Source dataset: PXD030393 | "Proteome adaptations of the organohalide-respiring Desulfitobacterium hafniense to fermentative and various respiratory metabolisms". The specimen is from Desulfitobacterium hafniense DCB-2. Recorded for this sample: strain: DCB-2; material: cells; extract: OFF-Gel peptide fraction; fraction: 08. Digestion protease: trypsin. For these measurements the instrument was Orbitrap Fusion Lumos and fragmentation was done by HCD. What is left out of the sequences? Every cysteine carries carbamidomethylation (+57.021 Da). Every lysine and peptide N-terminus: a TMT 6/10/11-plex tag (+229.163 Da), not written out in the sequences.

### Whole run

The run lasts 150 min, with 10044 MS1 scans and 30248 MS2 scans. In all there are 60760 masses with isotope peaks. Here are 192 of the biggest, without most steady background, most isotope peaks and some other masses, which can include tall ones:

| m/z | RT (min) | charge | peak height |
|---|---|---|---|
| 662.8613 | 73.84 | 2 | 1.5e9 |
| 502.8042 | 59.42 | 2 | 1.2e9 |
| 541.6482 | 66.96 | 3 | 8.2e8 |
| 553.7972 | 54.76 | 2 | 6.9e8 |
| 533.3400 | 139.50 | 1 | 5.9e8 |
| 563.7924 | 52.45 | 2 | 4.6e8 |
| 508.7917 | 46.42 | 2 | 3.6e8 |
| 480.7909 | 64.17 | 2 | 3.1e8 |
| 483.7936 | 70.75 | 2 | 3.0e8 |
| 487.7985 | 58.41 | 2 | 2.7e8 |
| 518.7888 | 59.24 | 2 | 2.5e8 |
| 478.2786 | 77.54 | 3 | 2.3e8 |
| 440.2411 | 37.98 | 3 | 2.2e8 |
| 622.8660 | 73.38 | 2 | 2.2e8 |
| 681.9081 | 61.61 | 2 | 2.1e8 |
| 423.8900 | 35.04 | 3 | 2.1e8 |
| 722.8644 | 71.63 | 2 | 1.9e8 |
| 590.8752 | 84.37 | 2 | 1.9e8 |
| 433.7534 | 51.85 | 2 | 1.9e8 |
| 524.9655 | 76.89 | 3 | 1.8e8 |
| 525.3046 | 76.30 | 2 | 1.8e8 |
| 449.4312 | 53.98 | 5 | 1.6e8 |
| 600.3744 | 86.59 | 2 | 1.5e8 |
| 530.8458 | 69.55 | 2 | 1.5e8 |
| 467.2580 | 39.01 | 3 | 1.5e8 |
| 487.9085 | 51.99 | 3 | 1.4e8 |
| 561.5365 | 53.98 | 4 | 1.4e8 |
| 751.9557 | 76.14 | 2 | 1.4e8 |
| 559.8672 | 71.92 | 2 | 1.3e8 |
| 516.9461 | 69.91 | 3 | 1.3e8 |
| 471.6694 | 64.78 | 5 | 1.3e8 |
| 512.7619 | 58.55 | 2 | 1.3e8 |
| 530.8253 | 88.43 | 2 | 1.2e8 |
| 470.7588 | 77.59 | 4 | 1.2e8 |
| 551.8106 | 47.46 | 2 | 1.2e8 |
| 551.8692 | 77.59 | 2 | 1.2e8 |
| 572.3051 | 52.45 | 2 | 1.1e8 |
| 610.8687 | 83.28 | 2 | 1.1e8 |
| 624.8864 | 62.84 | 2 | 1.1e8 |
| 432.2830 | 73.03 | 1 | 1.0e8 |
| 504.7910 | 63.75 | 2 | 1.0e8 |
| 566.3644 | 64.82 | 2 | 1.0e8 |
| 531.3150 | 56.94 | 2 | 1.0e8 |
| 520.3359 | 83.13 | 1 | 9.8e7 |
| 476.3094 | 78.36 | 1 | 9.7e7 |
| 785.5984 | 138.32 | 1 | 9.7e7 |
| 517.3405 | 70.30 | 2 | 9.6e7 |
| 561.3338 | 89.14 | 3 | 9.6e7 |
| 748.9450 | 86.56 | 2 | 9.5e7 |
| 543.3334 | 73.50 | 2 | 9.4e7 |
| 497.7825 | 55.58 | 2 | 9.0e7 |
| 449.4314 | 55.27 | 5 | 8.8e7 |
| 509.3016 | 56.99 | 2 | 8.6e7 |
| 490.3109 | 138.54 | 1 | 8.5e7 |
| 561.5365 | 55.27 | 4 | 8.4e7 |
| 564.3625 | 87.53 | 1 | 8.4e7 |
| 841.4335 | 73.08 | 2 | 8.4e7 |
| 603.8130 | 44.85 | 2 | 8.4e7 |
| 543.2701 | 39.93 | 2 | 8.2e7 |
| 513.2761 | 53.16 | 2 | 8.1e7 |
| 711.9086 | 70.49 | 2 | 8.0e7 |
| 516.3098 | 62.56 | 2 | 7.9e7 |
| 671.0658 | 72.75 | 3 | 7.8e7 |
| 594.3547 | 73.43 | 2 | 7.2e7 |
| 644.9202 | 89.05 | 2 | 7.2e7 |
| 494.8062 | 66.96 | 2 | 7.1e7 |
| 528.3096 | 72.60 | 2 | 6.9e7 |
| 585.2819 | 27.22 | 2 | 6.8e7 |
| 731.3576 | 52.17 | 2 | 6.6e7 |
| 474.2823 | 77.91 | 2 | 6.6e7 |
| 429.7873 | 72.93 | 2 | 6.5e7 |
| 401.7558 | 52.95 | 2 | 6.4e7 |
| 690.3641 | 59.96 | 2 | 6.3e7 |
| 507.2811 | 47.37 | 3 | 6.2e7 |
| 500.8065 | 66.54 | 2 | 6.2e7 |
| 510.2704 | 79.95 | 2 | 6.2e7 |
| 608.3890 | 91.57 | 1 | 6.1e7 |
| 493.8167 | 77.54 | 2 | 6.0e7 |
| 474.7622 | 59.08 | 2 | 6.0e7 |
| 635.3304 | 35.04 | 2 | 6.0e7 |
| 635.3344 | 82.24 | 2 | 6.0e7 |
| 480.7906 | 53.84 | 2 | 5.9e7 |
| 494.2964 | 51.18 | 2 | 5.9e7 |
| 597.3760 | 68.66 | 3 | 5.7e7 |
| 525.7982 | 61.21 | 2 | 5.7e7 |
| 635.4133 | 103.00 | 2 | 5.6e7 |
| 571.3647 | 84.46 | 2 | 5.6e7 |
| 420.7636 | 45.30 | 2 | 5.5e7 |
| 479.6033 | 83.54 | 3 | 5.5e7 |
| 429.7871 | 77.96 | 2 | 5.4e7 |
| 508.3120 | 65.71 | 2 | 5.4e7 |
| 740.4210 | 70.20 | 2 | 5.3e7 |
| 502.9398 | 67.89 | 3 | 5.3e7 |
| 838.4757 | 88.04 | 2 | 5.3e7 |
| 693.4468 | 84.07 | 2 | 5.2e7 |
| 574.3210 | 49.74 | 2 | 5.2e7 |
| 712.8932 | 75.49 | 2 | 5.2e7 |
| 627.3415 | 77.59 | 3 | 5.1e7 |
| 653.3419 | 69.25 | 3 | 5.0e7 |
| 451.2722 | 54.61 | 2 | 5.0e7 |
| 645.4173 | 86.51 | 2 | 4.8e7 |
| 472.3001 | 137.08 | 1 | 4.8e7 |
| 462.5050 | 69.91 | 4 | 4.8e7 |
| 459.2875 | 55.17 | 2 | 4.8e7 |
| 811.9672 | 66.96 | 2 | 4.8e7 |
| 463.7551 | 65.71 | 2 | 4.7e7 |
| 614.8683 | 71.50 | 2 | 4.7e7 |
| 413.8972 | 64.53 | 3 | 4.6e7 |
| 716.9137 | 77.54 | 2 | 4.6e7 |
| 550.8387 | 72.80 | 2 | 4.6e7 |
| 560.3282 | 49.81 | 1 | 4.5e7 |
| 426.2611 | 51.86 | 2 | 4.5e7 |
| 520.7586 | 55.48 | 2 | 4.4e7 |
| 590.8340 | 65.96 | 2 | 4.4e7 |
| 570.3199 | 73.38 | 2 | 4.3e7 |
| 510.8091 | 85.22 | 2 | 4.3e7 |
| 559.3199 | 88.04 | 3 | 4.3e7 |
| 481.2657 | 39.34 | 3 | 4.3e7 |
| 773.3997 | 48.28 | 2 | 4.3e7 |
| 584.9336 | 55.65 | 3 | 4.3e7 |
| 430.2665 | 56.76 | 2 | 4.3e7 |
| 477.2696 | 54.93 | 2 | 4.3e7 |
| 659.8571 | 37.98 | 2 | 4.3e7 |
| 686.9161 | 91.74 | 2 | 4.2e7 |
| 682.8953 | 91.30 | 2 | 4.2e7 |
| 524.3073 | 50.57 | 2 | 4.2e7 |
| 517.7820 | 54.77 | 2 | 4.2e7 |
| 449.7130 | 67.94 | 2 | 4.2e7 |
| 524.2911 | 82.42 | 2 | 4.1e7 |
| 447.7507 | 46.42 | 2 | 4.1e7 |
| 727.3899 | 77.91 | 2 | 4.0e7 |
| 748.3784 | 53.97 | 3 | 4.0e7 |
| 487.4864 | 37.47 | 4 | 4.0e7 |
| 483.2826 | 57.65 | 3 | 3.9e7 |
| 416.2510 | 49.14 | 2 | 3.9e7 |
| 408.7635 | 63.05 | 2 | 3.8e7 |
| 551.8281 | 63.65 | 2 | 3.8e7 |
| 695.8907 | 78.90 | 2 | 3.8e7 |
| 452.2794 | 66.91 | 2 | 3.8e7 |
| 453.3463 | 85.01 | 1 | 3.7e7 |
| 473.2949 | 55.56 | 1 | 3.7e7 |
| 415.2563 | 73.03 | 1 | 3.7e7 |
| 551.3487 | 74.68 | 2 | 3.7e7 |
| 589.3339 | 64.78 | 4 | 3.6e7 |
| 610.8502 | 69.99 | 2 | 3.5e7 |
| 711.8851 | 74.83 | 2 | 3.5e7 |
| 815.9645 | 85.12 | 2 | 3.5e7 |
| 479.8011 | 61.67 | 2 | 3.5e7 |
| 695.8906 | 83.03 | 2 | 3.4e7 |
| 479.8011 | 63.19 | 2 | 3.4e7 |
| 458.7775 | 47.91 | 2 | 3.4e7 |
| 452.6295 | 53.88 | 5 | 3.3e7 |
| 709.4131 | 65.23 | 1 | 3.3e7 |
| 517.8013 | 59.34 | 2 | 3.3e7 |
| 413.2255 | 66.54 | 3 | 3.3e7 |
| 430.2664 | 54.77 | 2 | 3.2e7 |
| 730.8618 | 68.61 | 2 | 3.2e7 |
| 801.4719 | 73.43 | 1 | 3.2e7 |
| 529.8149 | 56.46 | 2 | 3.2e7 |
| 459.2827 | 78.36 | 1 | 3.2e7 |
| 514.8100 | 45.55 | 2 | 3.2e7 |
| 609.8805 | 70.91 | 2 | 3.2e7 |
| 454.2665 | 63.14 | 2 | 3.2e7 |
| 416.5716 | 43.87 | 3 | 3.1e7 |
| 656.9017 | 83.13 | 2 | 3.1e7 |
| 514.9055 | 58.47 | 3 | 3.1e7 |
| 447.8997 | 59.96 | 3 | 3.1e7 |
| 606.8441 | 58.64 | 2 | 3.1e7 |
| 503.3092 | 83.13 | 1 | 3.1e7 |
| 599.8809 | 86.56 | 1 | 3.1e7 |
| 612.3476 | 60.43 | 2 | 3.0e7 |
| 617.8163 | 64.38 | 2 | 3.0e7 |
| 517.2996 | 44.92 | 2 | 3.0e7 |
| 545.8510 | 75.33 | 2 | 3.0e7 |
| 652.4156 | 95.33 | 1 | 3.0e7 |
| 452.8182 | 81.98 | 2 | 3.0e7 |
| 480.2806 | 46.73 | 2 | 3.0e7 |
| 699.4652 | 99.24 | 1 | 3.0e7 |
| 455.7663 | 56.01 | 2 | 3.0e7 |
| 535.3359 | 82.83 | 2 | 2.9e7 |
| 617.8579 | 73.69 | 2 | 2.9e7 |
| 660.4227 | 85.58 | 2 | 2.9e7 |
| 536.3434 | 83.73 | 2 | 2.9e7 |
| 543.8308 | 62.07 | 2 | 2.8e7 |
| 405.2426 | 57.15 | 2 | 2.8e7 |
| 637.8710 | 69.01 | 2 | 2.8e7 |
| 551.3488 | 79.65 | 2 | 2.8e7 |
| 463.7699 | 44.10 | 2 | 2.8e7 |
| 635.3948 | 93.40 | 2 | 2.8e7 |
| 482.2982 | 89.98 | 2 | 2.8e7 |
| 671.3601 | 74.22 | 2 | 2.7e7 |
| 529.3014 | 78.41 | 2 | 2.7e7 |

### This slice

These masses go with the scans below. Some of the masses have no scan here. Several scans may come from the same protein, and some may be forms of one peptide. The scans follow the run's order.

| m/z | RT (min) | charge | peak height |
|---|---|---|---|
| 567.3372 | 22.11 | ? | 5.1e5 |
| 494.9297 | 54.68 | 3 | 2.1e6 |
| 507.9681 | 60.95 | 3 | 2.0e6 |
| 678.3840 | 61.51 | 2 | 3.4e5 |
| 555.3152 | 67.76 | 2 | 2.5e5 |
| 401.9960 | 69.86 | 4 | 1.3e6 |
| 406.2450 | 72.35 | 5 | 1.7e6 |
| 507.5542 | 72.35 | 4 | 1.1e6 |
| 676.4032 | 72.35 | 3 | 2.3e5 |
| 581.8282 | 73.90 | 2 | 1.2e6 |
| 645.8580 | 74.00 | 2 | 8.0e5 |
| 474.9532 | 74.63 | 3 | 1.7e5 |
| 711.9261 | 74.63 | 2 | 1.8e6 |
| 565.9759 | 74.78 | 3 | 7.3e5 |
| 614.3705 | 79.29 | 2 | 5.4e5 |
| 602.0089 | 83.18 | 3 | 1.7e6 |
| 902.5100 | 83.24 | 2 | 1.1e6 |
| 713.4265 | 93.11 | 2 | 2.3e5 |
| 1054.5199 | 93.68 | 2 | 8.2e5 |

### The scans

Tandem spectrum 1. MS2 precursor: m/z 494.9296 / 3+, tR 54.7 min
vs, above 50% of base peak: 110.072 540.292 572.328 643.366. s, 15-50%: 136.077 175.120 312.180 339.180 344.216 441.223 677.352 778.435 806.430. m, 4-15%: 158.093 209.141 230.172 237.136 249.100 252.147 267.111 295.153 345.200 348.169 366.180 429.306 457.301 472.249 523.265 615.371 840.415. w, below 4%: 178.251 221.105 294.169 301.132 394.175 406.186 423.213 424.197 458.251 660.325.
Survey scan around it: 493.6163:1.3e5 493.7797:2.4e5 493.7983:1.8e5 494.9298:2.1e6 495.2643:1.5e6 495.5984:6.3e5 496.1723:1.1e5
Possible identities:
* NLDAYHVEHR (0.99)
Ion assignments: 572.328 (b3); 110.072 (immonium H); 643.366 (b4); 540.292 (y4); 136.077 (immonium Y); 806.430 (b5); 312.180 (y2); 175.120 (y1); 441.223 (y3); 677.352 (y5); 778.435 (a5); 339.180 (y5²⁺); 344.216 (b1); 457.301 (b2); 209.141 (internal HV-CO); 615.371 (a4); 295.153 (y2-NH3); 230.172 (whole tag); 366.180 (internal HVE); 472.249 (b6²⁺); 249.100 (internal EH-H2O); 267.111 (internal EH); 237.136 (internal HV); 348.169 (internal HVE-H2O); 158.093 (y1-NH3); 429.306 (a2); 840.415 (y6); 523.265 (y4-NH3); 301.132 (internal YH); 424.197 (y3-NH3); 423.213 (y3-H2O); 294.169 (y2-H2O); 660.325 (y5-NH3)

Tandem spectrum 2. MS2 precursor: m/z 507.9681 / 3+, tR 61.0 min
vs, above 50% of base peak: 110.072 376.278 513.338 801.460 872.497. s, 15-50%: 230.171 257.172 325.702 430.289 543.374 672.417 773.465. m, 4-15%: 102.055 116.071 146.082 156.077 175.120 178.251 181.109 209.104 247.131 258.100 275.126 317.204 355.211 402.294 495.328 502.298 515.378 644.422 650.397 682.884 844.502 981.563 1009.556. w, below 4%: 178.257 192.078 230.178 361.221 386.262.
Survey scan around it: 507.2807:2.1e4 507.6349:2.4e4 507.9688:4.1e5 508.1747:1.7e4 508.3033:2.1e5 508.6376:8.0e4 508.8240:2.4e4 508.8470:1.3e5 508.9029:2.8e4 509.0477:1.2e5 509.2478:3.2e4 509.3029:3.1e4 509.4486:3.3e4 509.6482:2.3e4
Possible identities:
* SLLEEAHHK (0.99)
Ion assignments: 110.072 (immonium H); 513.338 (y2); 801.460 (b5); 376.278 (y1); 872.497 (b6); 672.417 (b4); 230.171 (whole tag); 257.172 (y2²⁺); 543.374 (b3); 430.289 (b2); 325.702 (y3²⁺); 773.465 (a5); 317.204 (b1); 650.397 (y3); 844.502 (a6); 102.055 (immonium E); 1009.556 (b7); 209.104 (internal AH); 644.422 (a4); 981.563 (a7); 402.294 (a2); 275.126 (internal HH); 181.109 (internal AH-CO); 495.328 (y2-H2O); 247.131 (internal HH-CO); 515.378 (a3); 361.221 (y4²⁺)

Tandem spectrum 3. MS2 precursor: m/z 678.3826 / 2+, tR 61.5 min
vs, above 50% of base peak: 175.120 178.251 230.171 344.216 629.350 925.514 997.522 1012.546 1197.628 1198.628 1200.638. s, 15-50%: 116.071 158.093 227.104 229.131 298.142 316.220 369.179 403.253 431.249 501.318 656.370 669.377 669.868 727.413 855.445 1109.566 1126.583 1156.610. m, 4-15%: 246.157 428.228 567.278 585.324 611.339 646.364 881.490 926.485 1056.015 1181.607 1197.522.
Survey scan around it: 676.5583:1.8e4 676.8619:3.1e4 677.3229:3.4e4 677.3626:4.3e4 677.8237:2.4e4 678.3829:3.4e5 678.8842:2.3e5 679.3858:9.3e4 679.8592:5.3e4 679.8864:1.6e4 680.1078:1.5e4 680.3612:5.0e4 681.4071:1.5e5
Possible identities:
* NSPTPEAAIAR (0.99)
Ion assignments: 925.514 (y9); 997.522 (b8); 175.120 (y1); 230.171 (whole tag); 629.350 (b4); 1012.546 (y10); 344.216 (b1); 501.318 (y5); 431.249 (b2); 403.253 (a2); 227.104 (internal PE); 855.445 (b6); 727.413 (y7); 298.142 (internal PEA); 229.131 (y2-NH3); 669.868 (precursor-NH3²⁺); 158.093 (y1-NH3); 669.377 (precursor-H2O²⁺); 316.220 (a1); 369.179 (internal PEAA); 926.485 (b7); 246.157 (y2); 567.278 (internal PTPEAA); 611.339 (b4-H2O)

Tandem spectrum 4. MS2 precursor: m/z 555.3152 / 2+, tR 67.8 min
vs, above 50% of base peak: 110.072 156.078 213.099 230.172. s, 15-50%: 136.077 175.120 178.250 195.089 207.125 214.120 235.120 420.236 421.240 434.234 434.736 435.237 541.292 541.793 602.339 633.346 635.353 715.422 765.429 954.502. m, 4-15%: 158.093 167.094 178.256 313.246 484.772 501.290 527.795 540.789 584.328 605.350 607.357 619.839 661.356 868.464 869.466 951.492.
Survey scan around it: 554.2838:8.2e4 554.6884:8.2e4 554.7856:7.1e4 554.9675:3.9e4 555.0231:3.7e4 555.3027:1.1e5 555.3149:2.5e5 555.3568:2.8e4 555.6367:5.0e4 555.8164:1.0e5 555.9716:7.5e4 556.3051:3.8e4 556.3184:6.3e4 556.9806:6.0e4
Possible identities:
* DGVTLYGR (0.85)
Ion assignments: 230.172 (whole tag); 765.429 (y7); 602.339 (b4); 136.077 (immonium Y); 715.422 (b5); 175.120 (y1); 501.290 (b3); 158.093 (y1-NH3); 584.328 (b4-H2O)

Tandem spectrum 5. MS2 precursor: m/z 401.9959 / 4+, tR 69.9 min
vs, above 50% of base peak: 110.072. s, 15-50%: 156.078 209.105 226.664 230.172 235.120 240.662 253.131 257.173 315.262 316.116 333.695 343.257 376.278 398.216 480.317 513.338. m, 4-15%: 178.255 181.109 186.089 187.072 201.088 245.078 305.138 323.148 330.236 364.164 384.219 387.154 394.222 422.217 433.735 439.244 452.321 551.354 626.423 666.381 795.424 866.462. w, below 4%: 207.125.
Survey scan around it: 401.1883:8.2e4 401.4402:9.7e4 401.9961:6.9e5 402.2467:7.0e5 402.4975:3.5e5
Possible identities:
* LHADEAIIHK (0.99)
Ion assignments: 110.072 (immonium H); 376.278 (y1); 230.172 (whole tag); 333.695 (b4²⁺); 343.257 (b1); 513.338 (y2); 398.216 (b5²⁺); 257.173 (y2²⁺); 480.317 (b2); 209.105 (internal HA); 315.262 (a1); 316.116 (internal ADE); 240.662 (b2²⁺); 433.735 (b6²⁺); 245.078 (internal DE); 181.109 (internal HA-CO); 866.462 (b6); 795.424 (b5); 626.423 (y3); 666.381 (b4); 187.072 (internal AD); 452.321 (a2); 551.354 (b3); 387.154 (internal ADEA); 201.088 (internal EA)

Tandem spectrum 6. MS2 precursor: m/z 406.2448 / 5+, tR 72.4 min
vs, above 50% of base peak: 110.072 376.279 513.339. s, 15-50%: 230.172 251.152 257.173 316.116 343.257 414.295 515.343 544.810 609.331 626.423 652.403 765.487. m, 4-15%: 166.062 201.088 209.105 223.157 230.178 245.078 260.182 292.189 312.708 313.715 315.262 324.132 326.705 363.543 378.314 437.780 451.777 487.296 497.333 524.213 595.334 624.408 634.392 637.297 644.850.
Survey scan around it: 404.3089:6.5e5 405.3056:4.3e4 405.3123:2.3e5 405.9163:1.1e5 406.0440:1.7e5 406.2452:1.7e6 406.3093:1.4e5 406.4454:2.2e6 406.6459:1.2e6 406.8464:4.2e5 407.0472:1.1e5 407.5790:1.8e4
Relative to scan 5, this peptide measures about 422.23 Da heavier. Recurring here: that scan's b1, y1, y2, y2²⁺ and y3. Shifted by that mass, divided by the ion's charge: scan 5's b2²⁺ to 451.777 (b6²⁺ here), b4²⁺ to 544.810 (b8²⁺ here), b5²⁺ to 609.331 (b9²⁺ here), b6²⁺ to 644.850 (b10²⁺ here).
Possible identities:
* IATHLHADEAIIHK (0.99)
Ion assignments: 110.072 (immonium H); 376.279 (y1); 513.339 (y2); 230.172 (whole tag); 257.173 (y2²⁺); 652.403 (b4); 343.257 (b1); 765.487 (b5); 515.343 (b3); 414.295 (b2); 544.810 (b8²⁺); 626.423 (y3); 609.331 (b9²⁺); 251.152 (internal HL); 316.116 (internal ADE); 223.157 (internal HL-CO); 315.262 (a1); 245.078 (internal DE); 451.777 (b6²⁺); 497.333 (b3-H2O); 326.705 (b4²⁺); 624.408 (a4); 644.850 (b10²⁺); 324.132 (internal HAD); 363.543 (b8³⁺); 313.715 (y3²⁺); 209.105 (internal HA); 634.392 (b4-H2O); 487.296 (b7²⁺); 201.088 (internal EA)

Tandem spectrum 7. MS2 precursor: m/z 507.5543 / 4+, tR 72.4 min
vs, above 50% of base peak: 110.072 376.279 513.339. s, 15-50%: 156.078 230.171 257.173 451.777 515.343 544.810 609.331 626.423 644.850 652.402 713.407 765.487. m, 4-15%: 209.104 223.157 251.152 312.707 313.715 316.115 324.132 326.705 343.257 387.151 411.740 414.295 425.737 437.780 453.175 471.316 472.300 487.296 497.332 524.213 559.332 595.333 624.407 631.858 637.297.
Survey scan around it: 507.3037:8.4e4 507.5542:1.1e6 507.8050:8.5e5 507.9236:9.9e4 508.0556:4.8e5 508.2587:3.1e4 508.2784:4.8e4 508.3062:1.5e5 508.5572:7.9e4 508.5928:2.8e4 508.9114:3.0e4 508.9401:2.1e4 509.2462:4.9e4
The same neutral mass as scan 6, in a different charge state and at about the same time. The peaks in common include that scan's b8²⁺, b9²⁺, b10²⁺, y1, y2, y2²⁺, y3 and y3²⁺.
Possible identities:
* IATHLHADEAIIHK (0.99)
Ion assignments: 110.072 (immonium H); 513.339 (y2); 376.279 (y1); 609.331 (b9²⁺); 544.810 (b8²⁺); 257.173 (y2²⁺); 515.343 (b3); 644.850 (b10²⁺); 652.402 (b4); 765.487 (b5); 626.423 (y3); 230.171 (whole tag); 451.777 (b6²⁺); 414.295 (b2); 624.407 (a4); 326.705 (b4²⁺); 209.104 (internal HA); 487.296 (b7²⁺); 324.132 (internal HAD); 316.115 (internal ADE); 387.151 (internal ADEA); 497.332 (b3-H2O); 251.152 (internal HL); 343.257 (b1); 453.175 (internal HADE); 313.715 (y3²⁺); 223.157 (internal HL-CO); 631.858 (y9²⁺)

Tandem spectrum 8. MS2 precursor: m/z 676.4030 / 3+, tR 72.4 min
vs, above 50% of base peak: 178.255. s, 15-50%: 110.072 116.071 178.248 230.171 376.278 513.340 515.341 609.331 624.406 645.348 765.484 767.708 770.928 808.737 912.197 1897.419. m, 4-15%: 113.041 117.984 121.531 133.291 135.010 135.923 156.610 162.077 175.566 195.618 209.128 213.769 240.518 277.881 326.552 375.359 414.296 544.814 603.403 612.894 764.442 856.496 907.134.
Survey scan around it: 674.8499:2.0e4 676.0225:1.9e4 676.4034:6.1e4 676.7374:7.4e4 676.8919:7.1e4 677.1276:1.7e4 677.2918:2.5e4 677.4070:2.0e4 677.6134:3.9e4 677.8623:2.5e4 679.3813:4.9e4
Same neutral mass as scan 6, in a different charge state and at about the same time. The peaks in common include scan 6's b2, b3, b5, b8²⁺, b9²⁺, y1 and y2.
Possible identities:
* IATHLHADEAIIHK (0.99)
Ion assignments: 110.072 (immonium H); 230.171 (whole tag); 513.340 (y2); 765.484 (b5); 515.341 (b3); 376.278 (y1); 609.331 (b9²⁺); 544.814 (b8²⁺); 414.296 (b2)

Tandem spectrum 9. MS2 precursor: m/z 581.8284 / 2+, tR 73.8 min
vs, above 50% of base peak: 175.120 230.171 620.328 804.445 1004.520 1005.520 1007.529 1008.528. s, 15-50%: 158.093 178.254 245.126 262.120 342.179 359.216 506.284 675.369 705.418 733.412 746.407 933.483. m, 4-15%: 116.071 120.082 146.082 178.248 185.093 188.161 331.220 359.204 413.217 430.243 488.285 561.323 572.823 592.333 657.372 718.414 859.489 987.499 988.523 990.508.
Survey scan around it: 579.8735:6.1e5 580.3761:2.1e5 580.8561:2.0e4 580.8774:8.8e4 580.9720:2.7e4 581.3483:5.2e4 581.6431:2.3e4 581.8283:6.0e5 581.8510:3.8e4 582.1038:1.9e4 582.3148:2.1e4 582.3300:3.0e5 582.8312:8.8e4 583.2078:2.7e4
Possible identities:
* EFNIAPSR (0.99)
Ion assignments: 620.328 (b3); 175.120 (y1); 804.445 (b5); 230.171 (whole tag); 733.412 (b4); 342.179 (y3-NH3); 506.284 (b2); 705.418 (a4); 359.216 (b1); 245.126 (y2-NH3); 158.093 (y1-NH3); 262.120 (internal FN); 430.243 (y4); 331.220 (a1); 120.082 (immonium F); 413.217 (y4-NH3); 657.372 (y6); 592.333 (a3); 359.204 (y3); 572.823 (precursor-H2O²⁺); 185.093 (internal PS)

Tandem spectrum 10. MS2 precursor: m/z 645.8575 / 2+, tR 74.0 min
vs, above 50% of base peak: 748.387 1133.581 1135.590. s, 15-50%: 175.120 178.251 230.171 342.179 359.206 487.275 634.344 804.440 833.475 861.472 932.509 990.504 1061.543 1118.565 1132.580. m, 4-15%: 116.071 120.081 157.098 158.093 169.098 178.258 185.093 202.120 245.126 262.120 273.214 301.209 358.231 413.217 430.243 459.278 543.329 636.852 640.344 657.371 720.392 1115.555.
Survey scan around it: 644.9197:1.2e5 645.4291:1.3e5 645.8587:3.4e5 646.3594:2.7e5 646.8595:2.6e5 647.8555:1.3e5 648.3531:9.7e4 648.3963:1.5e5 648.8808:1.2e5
Relative to scan 9, the neutral mass is about 128.06 Da heavier. Recurring here: scan 9's y1, y3, y4 and y6. Shifted by that mass: that scan's b1 to 487.275 (b3 here), b2 to 634.344 (b4 here), b3 to 748.387 (b5 here), b4 to 861.472 (b6 here), b5 to 932.509 (b7 here).
Possible identities:
* AGEFNIAPSR (0.99)
Ion assignments: 748.387 (b5); 230.171 (whole tag); 342.179 (y3-NH3); 487.275 (b3); 175.120 (y1); 932.509 (b7); 861.472 (b6); 634.344 (b4); 833.475 (a6); 990.504 (y9); 359.206 (y3); 804.440 (y7); 430.243 (y4); 273.214 (a1); 245.126 (y2-NH3); 120.081 (immonium F); 720.392 (a5); 358.231 (b2); 301.209 (b1); 636.852 (precursor-H2O²⁺); 185.093 (internal PS); 262.120 (internal FN); 459.278 (a3); 543.329 (y5); 413.217 (y4-NH3); 158.093 (y1-NH3); 657.371 (y6); 169.098 (internal AP); 157.098 (internal PS-CO); 640.344 (y6-NH3)

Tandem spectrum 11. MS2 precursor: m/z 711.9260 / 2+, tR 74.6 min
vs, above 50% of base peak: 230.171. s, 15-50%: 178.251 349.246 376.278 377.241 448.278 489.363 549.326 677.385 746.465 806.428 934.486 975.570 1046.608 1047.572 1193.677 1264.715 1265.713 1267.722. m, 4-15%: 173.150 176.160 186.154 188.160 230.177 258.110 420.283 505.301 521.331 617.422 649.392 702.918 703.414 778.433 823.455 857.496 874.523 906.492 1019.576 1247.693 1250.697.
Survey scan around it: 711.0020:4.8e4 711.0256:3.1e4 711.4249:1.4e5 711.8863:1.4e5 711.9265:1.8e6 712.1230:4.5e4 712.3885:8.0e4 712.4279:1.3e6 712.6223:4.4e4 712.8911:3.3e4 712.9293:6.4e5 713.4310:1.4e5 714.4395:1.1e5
Possible identities:
* FATQEQIK (0.99)
Ion assignments: 230.171 (whole tag); 376.278 (y1); 934.486 (b6); 377.241 (b1); 448.278 (b2); 806.428 (b5); 349.246 (a1); 677.385 (b4); 1046.608 (y7); 975.570 (y6); 549.326 (b3); 489.363 (y2); 746.465 (y4); 1047.572 (b7); 617.422 (y3); 874.523 (y5); 906.492 (a6); 420.283 (a2); 703.414 (precursor-NH3²⁺); 778.433 (a5); 702.918 (precursor-H2O²⁺); 258.110 (internal QE); 857.496 (y5-NH3); 1019.576 (a7); 521.331 (a3); 649.392 (a4)

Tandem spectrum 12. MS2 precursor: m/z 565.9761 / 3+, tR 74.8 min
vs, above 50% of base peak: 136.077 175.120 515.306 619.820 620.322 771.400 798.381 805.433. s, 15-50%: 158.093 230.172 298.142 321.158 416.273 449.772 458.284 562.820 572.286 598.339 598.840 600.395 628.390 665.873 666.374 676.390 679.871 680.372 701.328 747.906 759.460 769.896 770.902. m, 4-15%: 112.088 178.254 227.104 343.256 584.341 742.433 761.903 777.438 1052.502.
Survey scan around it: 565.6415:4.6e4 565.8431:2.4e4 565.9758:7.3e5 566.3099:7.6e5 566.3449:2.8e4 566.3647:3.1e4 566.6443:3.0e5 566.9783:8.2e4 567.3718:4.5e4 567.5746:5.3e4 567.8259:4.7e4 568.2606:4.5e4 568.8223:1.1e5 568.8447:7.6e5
Possible identities:
* LDGLNRPEAYYR (0.99)
Ion assignments: 798.381 (y6); 136.077 (immonium Y); 175.120 (y1); 619.820 (y10²⁺); 515.306 (b3); 458.284 (b2); 572.286 (y4); 230.172 (whole tag); 680.372 (b10²⁺ isotope); 562.820 (b8²⁺); 628.390 (b4); 598.840 (b9²⁺ isotope); 158.093 (y1-NH3); 679.871 (b10²⁺); 321.158 (y2-NH3); 598.339 (b9²⁺); 600.395 (a4); 298.142 (internal PEA); 701.328 (y5); 449.772 (b6²⁺); 742.433 (b5); 343.256 (b1); 112.088 (immonium R-NH3); 227.104 (internal PE)

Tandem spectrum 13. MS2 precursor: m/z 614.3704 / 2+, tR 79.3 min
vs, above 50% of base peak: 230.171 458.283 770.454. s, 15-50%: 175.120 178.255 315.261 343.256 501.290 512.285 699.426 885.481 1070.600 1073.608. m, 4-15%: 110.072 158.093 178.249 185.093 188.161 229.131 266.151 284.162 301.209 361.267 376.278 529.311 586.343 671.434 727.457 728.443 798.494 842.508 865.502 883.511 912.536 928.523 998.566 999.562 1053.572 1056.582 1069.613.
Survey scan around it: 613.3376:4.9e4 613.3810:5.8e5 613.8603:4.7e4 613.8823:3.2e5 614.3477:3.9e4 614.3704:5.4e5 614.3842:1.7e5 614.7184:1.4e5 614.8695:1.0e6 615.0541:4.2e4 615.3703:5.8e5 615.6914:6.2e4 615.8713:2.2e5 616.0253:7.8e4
Possible identities:
* IN[Deamidated]GAIPSVAR (0.99)
Ion assignments: 230.171 (whole tag); 770.454 (y8); 458.283 (b2); 175.120 (y1); 885.481 (y9); 315.261 (a1); 699.426 (b5); 343.256 (b1); 512.285 (y5-NH3); 586.343 (b4); 158.093 (y1-NH3); 229.131 (y2-NH3); 266.151 (internal PSV-H2O); 185.093 (internal PS); 529.311 (y5); 865.502 (b7-H2O); 671.434 (a5); 883.511 (b7); 284.162 (internal PSV)

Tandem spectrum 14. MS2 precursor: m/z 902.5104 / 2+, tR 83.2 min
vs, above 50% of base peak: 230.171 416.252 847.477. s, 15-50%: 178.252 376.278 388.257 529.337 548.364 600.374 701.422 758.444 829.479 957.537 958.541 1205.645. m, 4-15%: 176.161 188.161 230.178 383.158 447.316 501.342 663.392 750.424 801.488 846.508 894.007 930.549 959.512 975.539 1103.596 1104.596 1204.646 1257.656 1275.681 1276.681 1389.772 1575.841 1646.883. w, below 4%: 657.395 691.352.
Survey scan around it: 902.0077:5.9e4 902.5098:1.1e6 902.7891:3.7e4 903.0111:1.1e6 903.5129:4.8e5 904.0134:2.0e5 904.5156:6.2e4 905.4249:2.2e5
Possible identities:
* WLATGAQPSDTAK (0.99)
Ion assignments: 230.171 (whole tag); 416.252 (b1); 847.477 (y6); 529.337 (b2); 548.364 (y3); 600.374 (b3); 376.278 (y1); 958.541 (b7 isotope); 388.257 (a1); 957.537 (b7); 829.479 (b6); 758.444 (b5); 701.422 (b4); 447.316 (y2); 1104.596 (y9 isotope); 1103.596 (y9); 801.488 (a6); 1204.646 (y10); 1275.681 (y11); 663.392 (y4); 501.342 (a2); 750.424 (y5); 975.539 (y7)

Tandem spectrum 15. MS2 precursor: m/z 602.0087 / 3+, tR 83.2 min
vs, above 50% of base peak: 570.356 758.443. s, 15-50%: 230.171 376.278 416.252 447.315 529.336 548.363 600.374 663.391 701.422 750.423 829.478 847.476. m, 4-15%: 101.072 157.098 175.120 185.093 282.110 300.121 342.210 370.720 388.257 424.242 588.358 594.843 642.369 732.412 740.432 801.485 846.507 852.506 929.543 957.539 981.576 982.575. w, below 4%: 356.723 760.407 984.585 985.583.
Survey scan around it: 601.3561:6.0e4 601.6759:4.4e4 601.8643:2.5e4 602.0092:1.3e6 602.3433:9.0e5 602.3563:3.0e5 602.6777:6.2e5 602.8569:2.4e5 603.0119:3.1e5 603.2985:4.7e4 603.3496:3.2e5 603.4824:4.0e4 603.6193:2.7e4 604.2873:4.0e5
The same neutral mass as scan 14, at another charge and at about the same time. Recurring here: that scan's b6, b7, y1, y2, y3, y4, y5 and y6.
Possible identities:
* WLATGAQPSDTAK (0.99)
Ion assignments: 758.443 (b5); 847.476 (y6); 829.478 (b6); 529.336 (b2); 548.363 (y3); 600.374 (b3); 750.423 (y5); 447.315 (y2); 230.171 (whole tag); 376.278 (y1); 663.391 (y4); 416.252 (b1); 701.422 (b4); 957.539 (b7); 801.485 (a6); 157.098 (internal PS-CO); 101.072 (immonium Q); 300.121 (internal PSD); 740.432 (b5-H2O); 185.093 (internal PS); 424.242 (y6²⁺); 732.412 (y5-H2O); 929.543 (a7); 388.257 (a1); 282.110 (internal PSD-H2O)

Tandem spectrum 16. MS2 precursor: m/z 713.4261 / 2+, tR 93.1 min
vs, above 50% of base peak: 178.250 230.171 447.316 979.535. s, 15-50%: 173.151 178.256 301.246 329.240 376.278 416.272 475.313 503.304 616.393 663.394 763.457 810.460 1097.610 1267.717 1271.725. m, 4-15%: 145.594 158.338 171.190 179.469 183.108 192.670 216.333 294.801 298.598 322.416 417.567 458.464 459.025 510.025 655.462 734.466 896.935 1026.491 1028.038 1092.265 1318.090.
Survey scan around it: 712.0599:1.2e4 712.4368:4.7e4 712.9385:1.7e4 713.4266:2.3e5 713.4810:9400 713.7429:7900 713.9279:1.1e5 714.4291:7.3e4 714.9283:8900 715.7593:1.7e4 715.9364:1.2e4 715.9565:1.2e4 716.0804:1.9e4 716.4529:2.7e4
Possible identities:
* VSSLFTDAK (0.99)
Ion assignments: 230.171 (whole tag); 447.316 (y2); 979.535 (b7); 1097.610 (y8); 329.240 (b1); 301.246 (a1); 616.393 (b4); 376.278 (y1); 810.460 (y5); 763.457 (b5); 503.304 (b3); 663.394 (y4); 416.272 (b2); 475.313 (a3)

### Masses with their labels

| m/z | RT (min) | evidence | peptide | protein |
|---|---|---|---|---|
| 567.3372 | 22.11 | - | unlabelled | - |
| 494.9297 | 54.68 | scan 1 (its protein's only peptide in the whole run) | NLDAYHVEHR | Transcriptional regulator, CdaR (B8G125) (rests on one peptide) |
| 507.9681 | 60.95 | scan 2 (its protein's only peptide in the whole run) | SLLEEAHHK | ispD (rests on one peptide) |
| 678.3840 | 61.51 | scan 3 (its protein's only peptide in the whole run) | NSPTPEAAIAR | Uncharacterized protein (B8FP95) (rests on one peptide) |
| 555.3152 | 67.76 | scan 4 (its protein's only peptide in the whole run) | DGVTLYGR | CRISPR-associated exonuclease Cas4 (B8FSL0) (rests on one peptide) |
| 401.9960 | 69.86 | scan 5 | LHADEAIIHK | aspartate kinase (B8G1K9) |
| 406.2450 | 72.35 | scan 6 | IATHLHADEAIIHK | aspartate kinase (B8G1K9) |
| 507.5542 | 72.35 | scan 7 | IATHLHADEAIIHK | aspartate kinase (B8G1K9) |
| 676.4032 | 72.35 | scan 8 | IATHLHADEAIIHK | aspartate kinase (B8G1K9) |
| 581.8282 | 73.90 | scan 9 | EFNIAPSR | Dihydropteroate synthase DHPS (B8FQP7) |
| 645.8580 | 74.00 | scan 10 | AGEFNIAPSR | Dihydropteroate synthase DHPS (B8FQP7) |
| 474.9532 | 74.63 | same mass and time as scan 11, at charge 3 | FATQEQIK | UspA domain protein (B8FX47) |
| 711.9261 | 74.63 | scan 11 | FATQEQIK | UspA domain protein (B8FX47) |
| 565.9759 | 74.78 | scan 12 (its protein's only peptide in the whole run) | LDGLNRPEAYYR | Hydrogenase (NiFe) small subunit HydA (B8G2D9) (rests on one peptide) |
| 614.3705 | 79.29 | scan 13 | IN[Deamidated]GAIPSVAR | Dihydropteroate synthase DHPS (B8FQP7) |
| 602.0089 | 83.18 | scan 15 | WLATGAQPSDTAK | rpsP |
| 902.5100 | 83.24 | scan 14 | WLATGAQPSDTAK | rpsP |
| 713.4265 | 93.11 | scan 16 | VSSLFTDAK | O-antigen polymerase (B8FWI1) |
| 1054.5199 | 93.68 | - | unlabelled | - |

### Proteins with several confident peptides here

- Scans 5, 6, 7 and 8: 2 peptides of aspartate kinase (Dhaf_3243, B8G1K9). These scans cover residues 223-236 of its 460 residues.
- Scans 9, 10 and 13: 3 peptides of Dihydropteroate synthase DHPS (Dhaf_1896, B8FQP7). These scans cover residues 8-17 and 147-156 of its 267 residues.